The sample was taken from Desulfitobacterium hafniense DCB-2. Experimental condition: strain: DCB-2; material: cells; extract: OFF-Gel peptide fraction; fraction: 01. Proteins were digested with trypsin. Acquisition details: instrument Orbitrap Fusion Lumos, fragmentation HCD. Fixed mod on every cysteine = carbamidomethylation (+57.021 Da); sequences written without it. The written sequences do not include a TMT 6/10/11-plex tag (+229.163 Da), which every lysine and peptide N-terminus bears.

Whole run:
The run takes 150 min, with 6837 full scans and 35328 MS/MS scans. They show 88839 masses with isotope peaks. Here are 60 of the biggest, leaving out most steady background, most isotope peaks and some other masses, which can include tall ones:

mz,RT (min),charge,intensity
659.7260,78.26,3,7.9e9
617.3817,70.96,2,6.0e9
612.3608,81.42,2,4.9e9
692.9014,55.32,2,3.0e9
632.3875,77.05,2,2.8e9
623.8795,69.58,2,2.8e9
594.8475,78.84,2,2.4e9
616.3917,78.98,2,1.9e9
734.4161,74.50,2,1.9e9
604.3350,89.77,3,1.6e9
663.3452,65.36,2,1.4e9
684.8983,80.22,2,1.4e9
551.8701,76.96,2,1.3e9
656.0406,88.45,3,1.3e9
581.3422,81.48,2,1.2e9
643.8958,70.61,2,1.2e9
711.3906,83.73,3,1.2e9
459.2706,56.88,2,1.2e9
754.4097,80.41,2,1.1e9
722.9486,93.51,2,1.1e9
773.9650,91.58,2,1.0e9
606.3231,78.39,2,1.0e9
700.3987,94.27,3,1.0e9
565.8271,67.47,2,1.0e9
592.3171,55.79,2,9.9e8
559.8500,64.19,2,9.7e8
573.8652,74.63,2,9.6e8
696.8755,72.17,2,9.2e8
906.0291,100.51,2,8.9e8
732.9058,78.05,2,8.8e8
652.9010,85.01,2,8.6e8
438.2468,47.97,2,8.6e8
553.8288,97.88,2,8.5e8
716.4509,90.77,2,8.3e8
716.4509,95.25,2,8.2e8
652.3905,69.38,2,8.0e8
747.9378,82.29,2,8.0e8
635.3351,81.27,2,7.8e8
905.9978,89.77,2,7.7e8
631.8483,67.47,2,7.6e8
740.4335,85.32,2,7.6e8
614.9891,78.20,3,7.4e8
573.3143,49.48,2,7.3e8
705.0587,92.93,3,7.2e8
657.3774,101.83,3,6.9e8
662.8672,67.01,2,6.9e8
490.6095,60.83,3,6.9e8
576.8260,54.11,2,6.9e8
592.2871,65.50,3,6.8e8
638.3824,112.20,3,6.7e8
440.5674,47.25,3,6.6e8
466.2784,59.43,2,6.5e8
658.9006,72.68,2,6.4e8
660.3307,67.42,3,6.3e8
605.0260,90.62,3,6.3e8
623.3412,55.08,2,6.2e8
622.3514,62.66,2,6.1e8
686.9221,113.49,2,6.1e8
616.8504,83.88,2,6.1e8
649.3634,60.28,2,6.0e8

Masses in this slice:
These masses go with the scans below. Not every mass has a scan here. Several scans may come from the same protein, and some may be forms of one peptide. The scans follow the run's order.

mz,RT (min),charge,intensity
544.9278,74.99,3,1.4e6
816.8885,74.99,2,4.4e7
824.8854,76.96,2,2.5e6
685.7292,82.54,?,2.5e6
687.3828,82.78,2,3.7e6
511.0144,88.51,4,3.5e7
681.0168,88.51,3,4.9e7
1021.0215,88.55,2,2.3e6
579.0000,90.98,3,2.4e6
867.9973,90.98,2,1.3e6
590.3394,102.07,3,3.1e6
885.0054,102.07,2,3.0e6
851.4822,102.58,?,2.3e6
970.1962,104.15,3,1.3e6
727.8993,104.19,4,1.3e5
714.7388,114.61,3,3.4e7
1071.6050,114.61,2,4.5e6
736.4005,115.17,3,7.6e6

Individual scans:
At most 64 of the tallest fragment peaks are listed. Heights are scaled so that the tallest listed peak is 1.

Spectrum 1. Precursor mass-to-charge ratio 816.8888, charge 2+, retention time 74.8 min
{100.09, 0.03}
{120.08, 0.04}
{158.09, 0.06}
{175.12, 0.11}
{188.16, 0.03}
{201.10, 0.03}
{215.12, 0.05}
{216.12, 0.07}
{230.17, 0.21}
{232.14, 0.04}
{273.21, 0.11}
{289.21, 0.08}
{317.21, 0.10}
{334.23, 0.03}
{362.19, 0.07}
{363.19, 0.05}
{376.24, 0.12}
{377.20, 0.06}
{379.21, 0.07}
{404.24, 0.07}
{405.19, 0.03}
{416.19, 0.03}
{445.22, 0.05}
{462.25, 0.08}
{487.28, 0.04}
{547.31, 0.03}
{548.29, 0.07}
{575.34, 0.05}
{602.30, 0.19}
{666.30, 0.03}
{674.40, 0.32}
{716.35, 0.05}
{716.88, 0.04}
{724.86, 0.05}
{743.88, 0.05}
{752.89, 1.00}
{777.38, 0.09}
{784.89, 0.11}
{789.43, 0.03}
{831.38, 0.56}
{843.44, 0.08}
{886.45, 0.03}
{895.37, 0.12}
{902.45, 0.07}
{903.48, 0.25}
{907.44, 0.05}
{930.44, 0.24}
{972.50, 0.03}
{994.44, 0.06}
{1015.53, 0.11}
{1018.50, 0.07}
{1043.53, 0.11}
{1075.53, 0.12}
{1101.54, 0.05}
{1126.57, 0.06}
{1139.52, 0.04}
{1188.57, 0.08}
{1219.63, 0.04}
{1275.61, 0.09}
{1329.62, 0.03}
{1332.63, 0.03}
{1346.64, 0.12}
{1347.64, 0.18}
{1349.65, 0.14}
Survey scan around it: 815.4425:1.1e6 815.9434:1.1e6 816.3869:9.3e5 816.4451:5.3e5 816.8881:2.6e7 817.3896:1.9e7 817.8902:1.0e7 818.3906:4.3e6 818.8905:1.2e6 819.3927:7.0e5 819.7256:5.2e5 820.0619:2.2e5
Fragment annotation: y1 = 175.12; y2 = 232.14; y3 = 379.21; b1 = 317.21; b2 = 404.24; b4 = 666.30; b6 = 895.37; b7 = 994.44; y1-NH3 = 158.09; y2-NH3 = 215.12; y3-NH3 = 362.19; y4-CH4SO = 462.25; y5-CH4SO = 575.34; y6-CH4SO = 674.40; y7-CH4SO = 789.43; y8-CH4SO = 903.48; y9-CH4SO = 1018.50; b3-CH4SO = 487.28; b4-CH4SO = 602.30; b5-CH4SO = 716.35; b6-CH4SO = 831.38; b7-CH4SO = 930.44; b8-CH4SO = 1043.53; a1 = 289.21; a2 = 376.24; prec-CH4SO++ = 784.89; Imm-F = 120.08; tag ion = 230.17
Proposed peptide: SSM(+15.99)DNDVIM(+15.99)FGR, probability 99%

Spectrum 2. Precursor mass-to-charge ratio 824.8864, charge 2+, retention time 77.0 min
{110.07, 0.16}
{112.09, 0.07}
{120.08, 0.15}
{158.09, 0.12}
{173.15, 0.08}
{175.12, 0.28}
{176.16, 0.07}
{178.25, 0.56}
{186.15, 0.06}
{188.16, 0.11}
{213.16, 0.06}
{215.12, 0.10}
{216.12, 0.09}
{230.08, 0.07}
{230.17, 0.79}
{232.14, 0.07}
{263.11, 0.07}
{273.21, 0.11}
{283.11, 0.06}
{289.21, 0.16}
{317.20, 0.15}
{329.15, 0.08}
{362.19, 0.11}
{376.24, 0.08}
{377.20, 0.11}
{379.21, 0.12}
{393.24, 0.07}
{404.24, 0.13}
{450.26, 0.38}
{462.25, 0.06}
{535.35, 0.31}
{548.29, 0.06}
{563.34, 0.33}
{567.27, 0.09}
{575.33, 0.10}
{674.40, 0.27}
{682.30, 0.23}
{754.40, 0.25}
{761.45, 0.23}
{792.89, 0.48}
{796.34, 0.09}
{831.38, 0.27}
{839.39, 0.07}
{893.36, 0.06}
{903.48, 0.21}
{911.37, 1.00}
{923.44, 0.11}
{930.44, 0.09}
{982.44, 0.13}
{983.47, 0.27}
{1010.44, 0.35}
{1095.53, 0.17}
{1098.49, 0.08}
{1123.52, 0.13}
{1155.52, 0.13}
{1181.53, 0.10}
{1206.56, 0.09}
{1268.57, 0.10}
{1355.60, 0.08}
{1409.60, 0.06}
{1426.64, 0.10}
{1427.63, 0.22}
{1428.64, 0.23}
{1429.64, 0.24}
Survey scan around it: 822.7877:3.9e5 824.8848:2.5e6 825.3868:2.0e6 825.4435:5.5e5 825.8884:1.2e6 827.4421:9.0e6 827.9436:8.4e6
Against scan 1, this peptide measures about 16.00 Da heavier. Recurring here: that scan's b1, b2, y1, y2 and y3.
Fragment annotation: y1 = 175.12; y2 = 232.14; y3 = 379.21; y6 = 754.40; y8 = 983.47; y9 = 1098.49; b1 = 317.20; b2 = 404.24; y1-NH3 = 158.09; y2-NH3 = 215.12; y3-NH3 = 362.19; y10-CH4SO = 1181.53; y11-CH4SO = 1268.57; b6-CH4SO = 831.38; b7-CH4SO = 930.44; b9-CH4SO = 1206.56; a1 = 289.21; a2 = 376.24; prec-CH4SO++ = 792.89; Imm-R-NH3 = 112.09; Imm-F = 120.08; tag ion = 230.17
Proposed peptide: SSM(+15.99)DNDVIM(+31.99)FGR, probability 85%

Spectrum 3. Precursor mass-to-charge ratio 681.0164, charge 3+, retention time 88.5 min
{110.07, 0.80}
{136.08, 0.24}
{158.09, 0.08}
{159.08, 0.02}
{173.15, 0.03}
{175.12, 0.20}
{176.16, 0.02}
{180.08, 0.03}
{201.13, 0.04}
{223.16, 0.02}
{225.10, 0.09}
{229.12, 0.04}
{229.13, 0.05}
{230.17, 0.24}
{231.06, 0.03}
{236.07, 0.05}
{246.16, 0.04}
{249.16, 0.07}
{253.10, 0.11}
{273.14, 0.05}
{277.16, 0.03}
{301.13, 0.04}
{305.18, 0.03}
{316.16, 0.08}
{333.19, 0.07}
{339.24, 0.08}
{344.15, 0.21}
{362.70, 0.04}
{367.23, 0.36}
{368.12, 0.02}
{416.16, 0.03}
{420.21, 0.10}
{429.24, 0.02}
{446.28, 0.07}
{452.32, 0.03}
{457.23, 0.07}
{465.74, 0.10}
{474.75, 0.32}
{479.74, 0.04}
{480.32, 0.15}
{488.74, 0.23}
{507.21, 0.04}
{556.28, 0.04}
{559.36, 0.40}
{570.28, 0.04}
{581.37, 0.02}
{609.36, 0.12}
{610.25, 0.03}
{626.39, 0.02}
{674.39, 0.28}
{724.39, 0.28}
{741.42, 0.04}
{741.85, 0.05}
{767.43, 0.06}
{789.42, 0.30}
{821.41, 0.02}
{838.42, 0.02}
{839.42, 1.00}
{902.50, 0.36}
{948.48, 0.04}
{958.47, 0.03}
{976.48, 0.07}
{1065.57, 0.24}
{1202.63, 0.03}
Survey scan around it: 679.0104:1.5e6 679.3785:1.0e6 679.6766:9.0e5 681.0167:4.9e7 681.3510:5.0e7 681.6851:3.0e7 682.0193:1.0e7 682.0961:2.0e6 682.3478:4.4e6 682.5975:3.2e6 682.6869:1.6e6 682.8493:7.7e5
Fragment annotation: y1 = 175.12; y2 = 246.16; y3 = 333.19; y4 = 446.28; y5 = 559.36; y6 = 674.39; y7 = 789.42; y8 = 902.50; y9 = 1065.57; y10 = 1202.63; b1 = 367.23; b2 = 480.32; b3 = 609.36; b3++ = 305.18; b4 = 724.39; b4++ = 362.70; b5 = 839.42; b5++ = 420.21; b6 = 976.48; b6++ = 488.74; b7++ = 570.28; b10++ = 741.85; y1-NH3 = 158.09; y2-NH3 = 229.13; y3-NH3 = 316.16; b5-H2O = 821.41; b6-H2O = 958.47; b6-H2O++ = 479.74; a1 = 339.24; a2 = 452.32; a3 = 581.37; a6 = 948.48; internal SA = 159.08; internal LS = 201.13; internal DH-CO = 225.10; internal ID = 229.12; internal DD = 231.06; internal YI-CO = 249.16; internal DH = 253.10; internal HY-CO = 273.14; internal YI = 277.16; internal HY = 301.13; internal IDD = 344.15; internal DDH = 368.12; internal DHY = 416.16; internal DLLS = 429.24; internal IDDL = 457.23; internal YIDD = 507.21; Imm-H = 110.07; Imm-Y = 136.08; tag ion = 230.17
Proposed peptide: HIEDDHYIDDLLSAR, probability 99%

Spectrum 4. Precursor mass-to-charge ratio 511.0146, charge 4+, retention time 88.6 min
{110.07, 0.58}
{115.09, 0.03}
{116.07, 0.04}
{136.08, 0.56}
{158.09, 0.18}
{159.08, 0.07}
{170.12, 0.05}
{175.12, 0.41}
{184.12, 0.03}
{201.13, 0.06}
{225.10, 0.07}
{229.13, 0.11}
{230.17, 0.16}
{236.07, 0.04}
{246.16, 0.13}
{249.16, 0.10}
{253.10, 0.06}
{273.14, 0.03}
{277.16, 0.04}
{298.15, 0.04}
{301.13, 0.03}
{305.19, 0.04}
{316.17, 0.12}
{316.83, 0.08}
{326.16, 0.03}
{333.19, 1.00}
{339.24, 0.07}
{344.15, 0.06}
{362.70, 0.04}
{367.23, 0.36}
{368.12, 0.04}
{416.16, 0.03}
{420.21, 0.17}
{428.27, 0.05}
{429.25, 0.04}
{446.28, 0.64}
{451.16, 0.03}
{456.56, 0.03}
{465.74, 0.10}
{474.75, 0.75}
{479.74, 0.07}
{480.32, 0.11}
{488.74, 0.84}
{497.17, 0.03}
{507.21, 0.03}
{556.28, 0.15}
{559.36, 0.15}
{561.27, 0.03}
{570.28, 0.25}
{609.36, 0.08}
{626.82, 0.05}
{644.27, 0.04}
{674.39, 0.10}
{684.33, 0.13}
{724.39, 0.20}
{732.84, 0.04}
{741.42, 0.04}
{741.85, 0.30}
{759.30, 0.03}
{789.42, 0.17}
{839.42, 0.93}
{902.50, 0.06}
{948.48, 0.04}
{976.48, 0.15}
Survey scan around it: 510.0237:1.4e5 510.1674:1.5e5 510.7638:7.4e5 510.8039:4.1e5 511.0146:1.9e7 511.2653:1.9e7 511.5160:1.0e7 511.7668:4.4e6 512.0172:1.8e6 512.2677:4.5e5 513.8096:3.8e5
Same neutral mass as scan 3, in a different charge state and at about the same time. Shared peaks include that scan's y1, y2, y3, y4, y5, y6, y7 and y8.
Fragment annotation: y1 = 175.12; y2 = 246.16; y3 = 333.19; y4 = 446.28; y5 = 559.36; y6 = 674.39; y7 = 789.42; y8 = 902.50; b1 = 367.23; b1++ = 184.12; b2 = 480.32; b3 = 609.36; b3++ = 305.19; b4 = 724.39; b4++ = 362.70; b5 = 839.42; b5++ = 420.21; b6 = 976.48; b6++ = 488.74; b6+++ = 326.16; b7++ = 570.28; b8++ = 626.82; b9++ = 684.33; b9+++ = 456.56; b10++ = 741.85; y1-NH3 = 158.09; y2-NH3 = 229.13; y3-NH3 = 316.17; y4-H2O = 428.27; y4-NH3 = 429.25; b6-H2O++ = 479.74; b7-H2O++ = 561.27; b10-H2O++ = 732.84; a1 = 339.24; a6 = 948.48; internal SA = 159.08; internal LS = 201.13; internal DH-CO = 225.10; internal YI-CO = 249.16; internal DH = 253.10; internal HY-CO = 273.14; internal YI = 277.16; internal HY = 301.13; internal IDD = 344.15; internal DDH = 368.12; internal DHY = 416.16; internal EDDH = 497.17; internal YIDD = 507.21; Imm-H = 110.07; Imm-Y = 136.08; tag ion = 230.17
Proposed peptide: HIEDDHYIDDLLSAR, probability 99%

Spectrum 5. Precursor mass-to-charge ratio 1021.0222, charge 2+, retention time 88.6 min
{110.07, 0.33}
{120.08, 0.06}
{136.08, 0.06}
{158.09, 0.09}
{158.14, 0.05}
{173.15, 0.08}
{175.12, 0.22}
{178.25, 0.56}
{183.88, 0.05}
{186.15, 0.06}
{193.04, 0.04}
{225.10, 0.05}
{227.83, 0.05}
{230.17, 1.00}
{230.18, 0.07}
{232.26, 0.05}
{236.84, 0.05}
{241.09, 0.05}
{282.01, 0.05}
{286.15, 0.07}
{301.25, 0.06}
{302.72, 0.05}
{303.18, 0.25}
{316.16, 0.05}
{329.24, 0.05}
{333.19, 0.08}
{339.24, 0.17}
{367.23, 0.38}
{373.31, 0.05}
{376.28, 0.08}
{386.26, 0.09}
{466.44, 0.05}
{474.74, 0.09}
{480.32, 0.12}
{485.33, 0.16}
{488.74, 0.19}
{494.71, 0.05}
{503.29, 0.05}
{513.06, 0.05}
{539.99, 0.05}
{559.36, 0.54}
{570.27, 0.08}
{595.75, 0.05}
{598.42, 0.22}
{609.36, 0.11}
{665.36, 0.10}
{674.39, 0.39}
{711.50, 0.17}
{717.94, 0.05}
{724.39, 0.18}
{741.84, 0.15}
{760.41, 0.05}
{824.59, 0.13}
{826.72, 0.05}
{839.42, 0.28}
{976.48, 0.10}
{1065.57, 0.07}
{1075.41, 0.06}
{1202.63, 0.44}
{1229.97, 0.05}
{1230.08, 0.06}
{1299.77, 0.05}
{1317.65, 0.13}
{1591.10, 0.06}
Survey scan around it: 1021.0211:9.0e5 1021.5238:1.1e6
The same neutral mass as scan 4, at another charge and at about the same time. The peaks in common include that scan's b5, b6, b7++, b10++, y1, y3, y5 and y6.
Fragment annotation: y1 = 175.12; y3 = 333.19; y5 = 559.36; y6 = 674.39; y9 = 1065.57; y10 = 1202.63; y11 = 1317.65; b1 = 367.23; b2 = 480.32; b3 = 609.36; b4 = 724.39; b5 = 839.42; b6 = 976.48; b7++ = 570.27; b10++ = 741.84; y1-NH3 = 158.09; y3-NH3 = 316.16; a1 = 339.24; Imm-H = 110.07; Imm-Y = 136.08; tag ion = 230.17
Proposed peptide: HIEDDHYIDDLLSAR, probability 99%

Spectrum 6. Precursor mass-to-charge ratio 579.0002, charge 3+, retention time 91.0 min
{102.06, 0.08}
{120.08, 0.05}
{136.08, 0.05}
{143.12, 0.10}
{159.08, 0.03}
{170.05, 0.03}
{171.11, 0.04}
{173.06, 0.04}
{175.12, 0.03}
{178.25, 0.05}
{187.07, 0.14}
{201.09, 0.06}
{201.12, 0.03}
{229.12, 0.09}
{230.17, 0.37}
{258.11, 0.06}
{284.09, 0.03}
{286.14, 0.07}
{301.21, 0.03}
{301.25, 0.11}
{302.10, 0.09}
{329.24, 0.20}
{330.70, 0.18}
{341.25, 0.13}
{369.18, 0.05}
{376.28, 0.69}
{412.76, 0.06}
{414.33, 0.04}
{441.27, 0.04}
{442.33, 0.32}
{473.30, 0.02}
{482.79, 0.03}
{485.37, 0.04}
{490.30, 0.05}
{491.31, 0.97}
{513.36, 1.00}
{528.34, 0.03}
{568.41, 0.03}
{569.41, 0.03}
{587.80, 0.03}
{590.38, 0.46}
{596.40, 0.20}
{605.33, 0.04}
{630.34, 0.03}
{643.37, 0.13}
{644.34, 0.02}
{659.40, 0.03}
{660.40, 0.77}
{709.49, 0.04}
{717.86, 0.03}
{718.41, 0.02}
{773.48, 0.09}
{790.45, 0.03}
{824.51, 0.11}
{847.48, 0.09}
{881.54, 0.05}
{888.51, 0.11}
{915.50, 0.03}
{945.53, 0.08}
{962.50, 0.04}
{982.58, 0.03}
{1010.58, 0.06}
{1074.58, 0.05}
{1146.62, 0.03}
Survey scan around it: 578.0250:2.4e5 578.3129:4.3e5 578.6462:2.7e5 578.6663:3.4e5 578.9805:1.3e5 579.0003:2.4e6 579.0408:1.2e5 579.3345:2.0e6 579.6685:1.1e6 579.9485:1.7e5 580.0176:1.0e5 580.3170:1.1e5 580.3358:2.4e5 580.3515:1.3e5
Fragment annotation: y1 = 376.28; y2 = 491.31; y3 = 590.38; y5 = 790.45; y6 = 847.48; y7 = 962.50; b1 = 329.24; b2 = 442.33; b3 = 513.36; b4 = 660.40; b5 = 773.48; b6 = 888.51; b7 = 945.53; b8 = 1074.58; y2-H2O = 473.30; b4-CH4SO = 596.40; b5-CH4SO = 709.49; b6-CH4SO = 824.51; b7-CH4SO = 881.54; b8-CH4SO = 1010.58; a1 = 301.25; a2 = 414.33; a3 = 485.37; internal AV-CO = 143.12; internal GE-CO = 159.08; internal AV = 171.11; internal DG = 173.06; internal GE = 187.07; internal EA = 201.09; internal ID-CO = 201.12; internal ID = 229.12; internal GEA = 258.11; internal DGE-H2O = 284.09; internal IDG = 286.14; internal DGE = 302.10; Imm-E = 102.06; tag ion = 230.17
Proposed peptide: VLAM(+15.99)IDGEAVDK, probability 99%

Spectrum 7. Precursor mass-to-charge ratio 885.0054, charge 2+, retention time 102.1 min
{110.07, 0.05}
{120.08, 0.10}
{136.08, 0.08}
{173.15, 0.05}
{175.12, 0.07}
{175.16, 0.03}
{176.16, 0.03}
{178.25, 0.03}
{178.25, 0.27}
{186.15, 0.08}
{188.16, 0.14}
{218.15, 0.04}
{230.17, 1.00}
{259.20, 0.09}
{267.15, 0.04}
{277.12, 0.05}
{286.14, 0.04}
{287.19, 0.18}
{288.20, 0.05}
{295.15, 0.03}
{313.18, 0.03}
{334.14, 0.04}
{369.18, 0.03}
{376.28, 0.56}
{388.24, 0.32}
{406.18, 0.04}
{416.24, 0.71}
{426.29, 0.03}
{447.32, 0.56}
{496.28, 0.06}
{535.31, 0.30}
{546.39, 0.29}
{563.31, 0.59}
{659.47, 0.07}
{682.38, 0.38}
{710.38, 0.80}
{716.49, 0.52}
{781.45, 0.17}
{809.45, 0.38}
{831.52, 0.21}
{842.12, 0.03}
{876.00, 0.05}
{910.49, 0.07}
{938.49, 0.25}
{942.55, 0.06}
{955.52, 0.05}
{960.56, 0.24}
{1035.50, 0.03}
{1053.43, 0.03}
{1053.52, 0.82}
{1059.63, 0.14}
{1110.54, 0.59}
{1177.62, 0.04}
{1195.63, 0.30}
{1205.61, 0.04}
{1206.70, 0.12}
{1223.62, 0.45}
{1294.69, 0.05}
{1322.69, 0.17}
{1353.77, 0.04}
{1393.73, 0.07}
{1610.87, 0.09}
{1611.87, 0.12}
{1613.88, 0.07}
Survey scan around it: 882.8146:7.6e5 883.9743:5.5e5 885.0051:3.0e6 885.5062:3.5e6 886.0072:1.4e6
Fragment annotation: y1 = 376.28; y2 = 447.32; y3 = 546.39; y4 = 659.47; y5 = 716.49; y6 = 831.52; y7 = 960.56; y8 = 1059.63; y9 = 1206.70; y10 = 1353.77; b1 = 287.19; b2 = 416.24; b3 = 563.31; b4 = 710.38; b5 = 809.45; b6 = 938.49; b7 = 1053.52; b8 = 1110.54; b9 = 1223.62; b10 = 1322.69; b11 = 1393.73; y7-H2O = 942.55; b7-H2O = 1035.50; b9-H2O = 1205.61; a1 = 259.20; a2 = 388.24; a3 = 535.31; a4 = 682.38; a5 = 781.45; a6 = 910.49; a9 = 1195.63; a10 = 1294.69; prec-H2O++ = 876.00; internal FF-CO = 267.15; internal EF = 277.12; internal DGL = 286.14; internal FF = 295.15; Imm-F = 120.08; tag ion = 230.17
Proposed peptide: GEFFVEDGLVAK, probability 99%

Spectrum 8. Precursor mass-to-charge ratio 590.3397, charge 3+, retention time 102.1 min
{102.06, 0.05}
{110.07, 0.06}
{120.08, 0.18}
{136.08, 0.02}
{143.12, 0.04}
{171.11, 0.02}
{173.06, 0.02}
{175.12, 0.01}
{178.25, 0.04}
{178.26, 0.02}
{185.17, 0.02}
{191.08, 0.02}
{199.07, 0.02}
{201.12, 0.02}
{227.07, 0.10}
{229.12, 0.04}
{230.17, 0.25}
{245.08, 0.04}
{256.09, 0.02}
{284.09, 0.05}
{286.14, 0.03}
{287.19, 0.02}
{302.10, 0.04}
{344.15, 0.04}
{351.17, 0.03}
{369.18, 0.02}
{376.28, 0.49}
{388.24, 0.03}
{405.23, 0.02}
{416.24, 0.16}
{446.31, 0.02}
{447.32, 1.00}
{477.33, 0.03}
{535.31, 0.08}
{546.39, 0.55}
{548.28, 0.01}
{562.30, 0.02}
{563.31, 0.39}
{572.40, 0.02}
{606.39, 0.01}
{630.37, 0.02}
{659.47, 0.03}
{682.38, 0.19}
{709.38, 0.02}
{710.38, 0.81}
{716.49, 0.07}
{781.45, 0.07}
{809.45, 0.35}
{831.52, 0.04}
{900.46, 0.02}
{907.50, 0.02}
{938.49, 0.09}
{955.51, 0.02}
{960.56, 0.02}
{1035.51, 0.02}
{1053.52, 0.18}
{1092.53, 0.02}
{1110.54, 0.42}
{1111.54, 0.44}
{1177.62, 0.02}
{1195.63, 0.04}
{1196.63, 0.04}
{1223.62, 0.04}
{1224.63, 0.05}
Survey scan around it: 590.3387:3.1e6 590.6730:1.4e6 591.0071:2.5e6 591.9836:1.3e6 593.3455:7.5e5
Same neutral mass as scan 7, at another charge and at about the same time. The peaks in common include that scan's b9, y1, y2, y3, y4, y5, y6 and y7.
Fragment annotation: y1 = 376.28; y2 = 447.32; y3 = 546.39; y4 = 659.47; y5 = 716.49; y6 = 831.52; y7 = 960.56; b1 = 287.19; b2 = 416.24; b3 = 563.31; b4 = 710.38; b5 = 809.45; b6 = 938.49; b7 = 1053.52; b8 = 1110.54; b9 = 1223.62; b7-H2O = 1035.51; b8-H2O = 1092.53; a2 = 388.24; a3 = 535.31; a4 = 682.38; a5 = 781.45; a9 = 1195.63; internal GL-CO = 143.12; internal GL = 171.11; internal DG = 173.06; internal VE-CO = 201.12; internal ED-H2O = 227.07; internal VE = 229.12; internal ED = 245.08; internal EDG-H2O = 284.09; internal DGL = 286.14; internal EDG = 302.10; internal VED = 344.15; Imm-E = 102.06; Imm-F = 120.08; tag ion = 230.17; b8 iso1 = 1111.54; a9 iso1 = 1196.63; b9 iso1 = 1224.63
Proposed peptide: GEFFVEDGLVAK, probability 99%

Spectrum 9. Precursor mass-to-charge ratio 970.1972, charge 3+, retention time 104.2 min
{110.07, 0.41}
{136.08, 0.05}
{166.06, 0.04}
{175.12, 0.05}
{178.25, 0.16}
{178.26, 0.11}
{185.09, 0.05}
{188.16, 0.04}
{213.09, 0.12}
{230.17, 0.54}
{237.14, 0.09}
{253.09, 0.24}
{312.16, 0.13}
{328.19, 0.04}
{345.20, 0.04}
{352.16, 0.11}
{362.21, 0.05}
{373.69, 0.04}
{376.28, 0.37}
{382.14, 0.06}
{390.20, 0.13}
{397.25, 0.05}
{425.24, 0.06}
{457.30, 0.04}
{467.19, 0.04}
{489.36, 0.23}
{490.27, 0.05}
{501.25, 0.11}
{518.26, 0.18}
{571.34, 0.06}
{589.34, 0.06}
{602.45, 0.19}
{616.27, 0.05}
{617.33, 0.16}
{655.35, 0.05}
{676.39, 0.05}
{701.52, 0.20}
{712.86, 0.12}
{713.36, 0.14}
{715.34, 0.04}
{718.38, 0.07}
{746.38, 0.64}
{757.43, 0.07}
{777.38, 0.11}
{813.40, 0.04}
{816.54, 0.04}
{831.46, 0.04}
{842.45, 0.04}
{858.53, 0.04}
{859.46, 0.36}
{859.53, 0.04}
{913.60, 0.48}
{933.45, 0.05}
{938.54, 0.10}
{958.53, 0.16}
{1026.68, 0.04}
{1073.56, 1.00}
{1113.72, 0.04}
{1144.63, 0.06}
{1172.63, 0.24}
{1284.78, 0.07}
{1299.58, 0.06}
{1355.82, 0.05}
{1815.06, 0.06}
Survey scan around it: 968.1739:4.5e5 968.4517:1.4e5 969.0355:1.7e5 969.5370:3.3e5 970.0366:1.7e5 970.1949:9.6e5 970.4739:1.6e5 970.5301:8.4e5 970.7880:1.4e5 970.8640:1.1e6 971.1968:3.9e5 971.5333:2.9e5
Fragment annotation: y1 = 376.28; y2 = 489.36; y3 = 602.45; y4 = 701.52; y5 = 816.54; y6 = 913.60; y6++ = 457.30; y7 = 1026.68; y8 = 1113.72; y11 = 1284.78; y12 = 1355.82; b1 = 390.20; b2 = 518.26; b3 = 617.33; b4 = 746.38; b5 = 859.46; b6 = 958.53; b7 = 1073.56; b8 = 1172.63; b9++ = 655.35; b10++ = 712.86; b11++ = 777.38; b16-NH3++ = 933.45; a1 = 362.21; a2 = 490.27; a3 = 589.34; a4 = 718.38; a5 = 831.46; a8 = 1144.63; internal PD-CO = 185.09; internal PD = 213.09; internal VH = 237.14; internal HD = 253.09; internal PDV = 312.16; internal IVD = 328.19; internal DVH = 352.16; internal HDE = 382.14; internal LPDV = 425.24; internal DVHD = 467.19; Imm-H = 110.07; tag ion = 230.17; b10++ iso1 = 713.36
Proposed peptide: CQVEIVDVHDEAGGGSLPDVLLK, probability 99%

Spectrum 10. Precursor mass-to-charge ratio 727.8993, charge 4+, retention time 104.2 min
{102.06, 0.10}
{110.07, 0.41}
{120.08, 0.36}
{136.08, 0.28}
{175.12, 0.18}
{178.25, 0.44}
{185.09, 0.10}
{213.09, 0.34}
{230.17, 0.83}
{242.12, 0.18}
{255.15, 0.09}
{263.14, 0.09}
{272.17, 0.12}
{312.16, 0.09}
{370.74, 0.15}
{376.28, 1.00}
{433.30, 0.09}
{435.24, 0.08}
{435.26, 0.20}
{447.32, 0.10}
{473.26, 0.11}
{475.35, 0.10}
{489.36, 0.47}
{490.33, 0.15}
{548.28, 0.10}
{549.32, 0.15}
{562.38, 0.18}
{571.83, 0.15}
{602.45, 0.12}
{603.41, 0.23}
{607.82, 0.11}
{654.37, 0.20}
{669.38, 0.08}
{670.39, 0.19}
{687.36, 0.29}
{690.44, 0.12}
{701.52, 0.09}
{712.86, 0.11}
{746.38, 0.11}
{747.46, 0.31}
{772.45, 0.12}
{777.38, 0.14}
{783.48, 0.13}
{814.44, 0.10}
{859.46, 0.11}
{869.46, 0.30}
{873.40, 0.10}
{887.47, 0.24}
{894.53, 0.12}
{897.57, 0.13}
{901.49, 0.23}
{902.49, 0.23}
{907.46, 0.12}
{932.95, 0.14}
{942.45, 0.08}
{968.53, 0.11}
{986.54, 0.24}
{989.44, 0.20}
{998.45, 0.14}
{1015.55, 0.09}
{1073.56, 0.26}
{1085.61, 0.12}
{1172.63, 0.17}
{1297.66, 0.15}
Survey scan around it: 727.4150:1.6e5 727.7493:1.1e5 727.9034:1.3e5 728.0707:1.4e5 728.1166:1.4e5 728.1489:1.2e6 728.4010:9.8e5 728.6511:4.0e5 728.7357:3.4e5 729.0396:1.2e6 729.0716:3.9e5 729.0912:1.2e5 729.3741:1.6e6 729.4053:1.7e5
Same neutral mass as scan 9, in a different charge state and at about the same time. Recurring here: that scan's b7, b8, b10++, b11++, y1, y2, y3 and y4.
Fragment annotation: y1 = 376.28; y2 = 489.36; y3 = 602.45; y4 = 701.52; b4 = 746.38; b5 = 859.46; b7 = 1073.56; b8 = 1172.63; b10++ = 712.86; b11++ = 777.38; b16-H2O++ = 932.95; internal PDV = 312.16; Imm-E = 102.06; Imm-H = 110.07; tag ion = 230.17
Proposed peptide: CQVEIVDVHDEAGGGSLPDVLLK, probability 90%

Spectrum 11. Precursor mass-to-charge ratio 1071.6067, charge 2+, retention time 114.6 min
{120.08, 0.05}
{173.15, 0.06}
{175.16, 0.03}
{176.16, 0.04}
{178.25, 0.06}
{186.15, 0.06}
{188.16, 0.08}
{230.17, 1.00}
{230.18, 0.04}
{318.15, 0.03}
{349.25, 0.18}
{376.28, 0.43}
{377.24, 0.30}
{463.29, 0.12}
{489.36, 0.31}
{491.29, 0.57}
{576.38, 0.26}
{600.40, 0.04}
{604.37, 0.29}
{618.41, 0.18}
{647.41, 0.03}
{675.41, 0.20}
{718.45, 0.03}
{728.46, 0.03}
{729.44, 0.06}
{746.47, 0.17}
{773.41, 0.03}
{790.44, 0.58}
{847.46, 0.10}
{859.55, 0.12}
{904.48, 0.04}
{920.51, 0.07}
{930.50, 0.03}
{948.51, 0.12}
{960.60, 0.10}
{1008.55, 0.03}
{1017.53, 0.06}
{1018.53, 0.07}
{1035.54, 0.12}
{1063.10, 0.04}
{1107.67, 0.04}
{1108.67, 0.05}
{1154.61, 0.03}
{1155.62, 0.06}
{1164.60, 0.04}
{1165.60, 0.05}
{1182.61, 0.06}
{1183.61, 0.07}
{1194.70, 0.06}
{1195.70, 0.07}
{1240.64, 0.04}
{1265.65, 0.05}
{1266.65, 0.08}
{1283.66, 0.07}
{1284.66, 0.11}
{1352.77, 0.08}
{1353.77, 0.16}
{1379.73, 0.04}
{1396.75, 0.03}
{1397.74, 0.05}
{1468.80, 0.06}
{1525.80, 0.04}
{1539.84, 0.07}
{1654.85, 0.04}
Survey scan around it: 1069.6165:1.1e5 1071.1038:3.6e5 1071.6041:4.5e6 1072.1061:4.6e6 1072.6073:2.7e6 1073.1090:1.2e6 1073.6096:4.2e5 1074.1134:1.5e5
Fragment annotation: y1 = 376.28; y2 = 489.36; y3 = 618.41; y4 = 746.47; y5 = 859.55; y6 = 960.60; y7 = 1107.67; y8 = 1194.70; y10 = 1352.77; b1 = 377.24; b2 = 491.29; b3 = 604.37; b4 = 675.41; b5 = 790.44; b6 = 847.46; b7 = 948.51; b8 = 1035.54; b9 = 1182.61; b10 = 1283.66; b11 = 1396.75; y3-H2O = 600.40; y4-H2O = 728.46; y4-NH3 = 729.44; b5-NH3 = 773.41; b7-H2O = 930.50; b8-H2O = 1017.53; b9-H2O = 1164.60; b10-H2O = 1265.65; a1 = 349.25; a2 = 463.29; a3 = 576.38; a4 = 647.41; a7 = 920.51; a9 = 1154.61; prec-NH3++ = 1063.10; Imm-F = 120.08; tag ion = 230.17; b8-H2O iso1 = 1018.53; y7 iso1 = 1108.67; b9-H2O iso1 = 1165.60; b9 iso1 = 1183.61; y8 iso1 = 1195.70; b10-H2O iso1 = 1266.65; b11 iso1 = 1397.74
Proposed peptide: FNLADGTSFTLQELK, probability 99%

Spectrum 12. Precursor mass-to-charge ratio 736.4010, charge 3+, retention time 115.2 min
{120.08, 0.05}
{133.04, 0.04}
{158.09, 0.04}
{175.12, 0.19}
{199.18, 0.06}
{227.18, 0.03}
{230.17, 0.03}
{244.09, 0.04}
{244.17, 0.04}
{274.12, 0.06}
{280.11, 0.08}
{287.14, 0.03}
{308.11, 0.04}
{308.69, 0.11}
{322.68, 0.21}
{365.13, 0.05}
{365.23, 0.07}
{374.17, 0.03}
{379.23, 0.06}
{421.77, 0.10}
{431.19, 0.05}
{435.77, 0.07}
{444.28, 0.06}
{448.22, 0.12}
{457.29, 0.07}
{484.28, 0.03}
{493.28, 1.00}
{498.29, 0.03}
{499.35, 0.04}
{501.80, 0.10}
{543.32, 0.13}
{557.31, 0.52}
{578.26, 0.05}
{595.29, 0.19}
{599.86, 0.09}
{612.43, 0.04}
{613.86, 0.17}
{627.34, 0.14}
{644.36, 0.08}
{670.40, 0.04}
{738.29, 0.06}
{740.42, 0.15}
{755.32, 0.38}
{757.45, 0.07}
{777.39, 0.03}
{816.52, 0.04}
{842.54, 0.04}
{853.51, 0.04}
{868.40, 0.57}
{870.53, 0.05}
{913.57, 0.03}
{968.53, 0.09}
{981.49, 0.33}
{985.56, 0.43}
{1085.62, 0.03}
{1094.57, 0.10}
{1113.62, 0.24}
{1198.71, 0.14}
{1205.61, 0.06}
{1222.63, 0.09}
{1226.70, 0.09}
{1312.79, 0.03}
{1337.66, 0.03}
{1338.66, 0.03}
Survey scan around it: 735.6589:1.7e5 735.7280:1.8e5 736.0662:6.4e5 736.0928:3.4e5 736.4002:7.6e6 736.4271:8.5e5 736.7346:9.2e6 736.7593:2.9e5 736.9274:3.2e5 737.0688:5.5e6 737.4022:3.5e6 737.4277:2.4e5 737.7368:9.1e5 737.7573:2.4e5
Fragment annotation: y1 = 175.12; y4 = 448.22; y5 = 595.29; y6 = 755.32; y7 = 868.40; y8 = 981.49; y9 = 1094.57; y10 = 1222.63; y11 = 1337.66; b3 = 644.36; b3++ = 322.68; b4 = 757.45; b4++ = 379.23; b5 = 870.53; b5++ = 435.77; b6 = 985.56; b6++ = 493.28; b7 = 1113.62; b7++ = 557.31; b8 = 1226.70; b8++ = 613.86; b9++ = 670.40; y1-NH3 = 158.09; y2-NH3 = 287.14; y3-NH3 = 374.17; y4-NH3 = 431.19; y5-NH3 = 578.26; y6-NH3 = 738.29; y10-NH3 = 1205.61; b2-NH3 = 498.29; b3-NH3 = 627.34; b4-NH3 = 740.42; b5-NH3 = 853.51; b6-NH3 = 968.53; b6-H2O++ = 484.28; a5 = 842.54; a7 = 1085.62; a8 = 1198.71; internal LL-CO = 199.18; internal LL = 227.18; internal DQ = 244.09; internal LC = 274.12; internal CF-CO = 280.11; internal CF = 308.11; internal CFG = 365.13; Imm-F = 120.08; Imm-C(cam) = 133.04; tag ion = 230.17; y11 iso1 = 1338.66
Proposed peptide: REELLDQLILCFGSER, probability 99%

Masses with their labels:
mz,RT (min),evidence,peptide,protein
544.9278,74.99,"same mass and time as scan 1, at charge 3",SSM(+15.99)DNDVIM(+15.99)FGR,Uncharacterized protein (B8G0P4)
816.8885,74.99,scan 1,SSM(+15.99)DNDVIM(+15.99)FGR,Uncharacterized protein (B8G0P4)
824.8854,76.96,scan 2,SSM(+15.99)DNDVIM(+31.99)FGR,Uncharacterized protein (B8G0P4)
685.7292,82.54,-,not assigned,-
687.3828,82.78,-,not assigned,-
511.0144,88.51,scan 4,HIEDDHYIDDLLSAR,Uncharacterized protein (B8G0P4)
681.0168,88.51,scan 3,HIEDDHYIDDLLSAR,Uncharacterized protein (B8G0P4)
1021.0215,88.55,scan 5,HIEDDHYIDDLLSAR,Uncharacterized protein (B8G0P4)
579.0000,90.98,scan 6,VLAM(+15.99)IDGEAVDK,Uroporphyrinogen-III decarboxylase-like protein (B8FZX4)
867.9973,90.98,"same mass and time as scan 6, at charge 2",VLAM(+15.99)IDGEAVDK,Uroporphyrinogen-III decarboxylase-like protein (B8FZX4)
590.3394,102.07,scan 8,GEFFVEDGLVAK,Uroporphyrinogen-III decarboxylase-like protein (B8FZX4)
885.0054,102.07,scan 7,GEFFVEDGLVAK,Uroporphyrinogen-III decarboxylase-like protein (B8FZX4)
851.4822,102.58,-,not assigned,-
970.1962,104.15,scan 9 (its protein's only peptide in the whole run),CQVEIVDVHDEAGGGSLPDVLLK,selA (rests on one peptide)
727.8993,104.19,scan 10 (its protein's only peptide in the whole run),CQVEIVDVHDEAGGGSLPDVLLK,selA (rests on one peptide)
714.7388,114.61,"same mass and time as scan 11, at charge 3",FNLADGTSFTLQELK,Uncharacterized protein (B8G0P4)
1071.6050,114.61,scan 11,FNLADGTSFTLQELK,Uncharacterized protein (B8G0P4)
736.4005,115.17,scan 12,REELLDQLILCFGSER,Uncharacterized protein (B8G0P4)

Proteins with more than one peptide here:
- Scans 1, 2, 3, 4, 5, 11 and 12: 4 peptides of Uncharacterized protein (Dhaf_0245, B8G0P4). These scans cover residues 62-73 and 99-144 of its 149 residues.
- Scans 6, 7 and 8: 2 peptides of Uroporphyrinogen-III decarboxylase-like protein (Dhaf_1138, B8FZX4). These scans cover residues 7-18 and 22-33 of its 301 residues.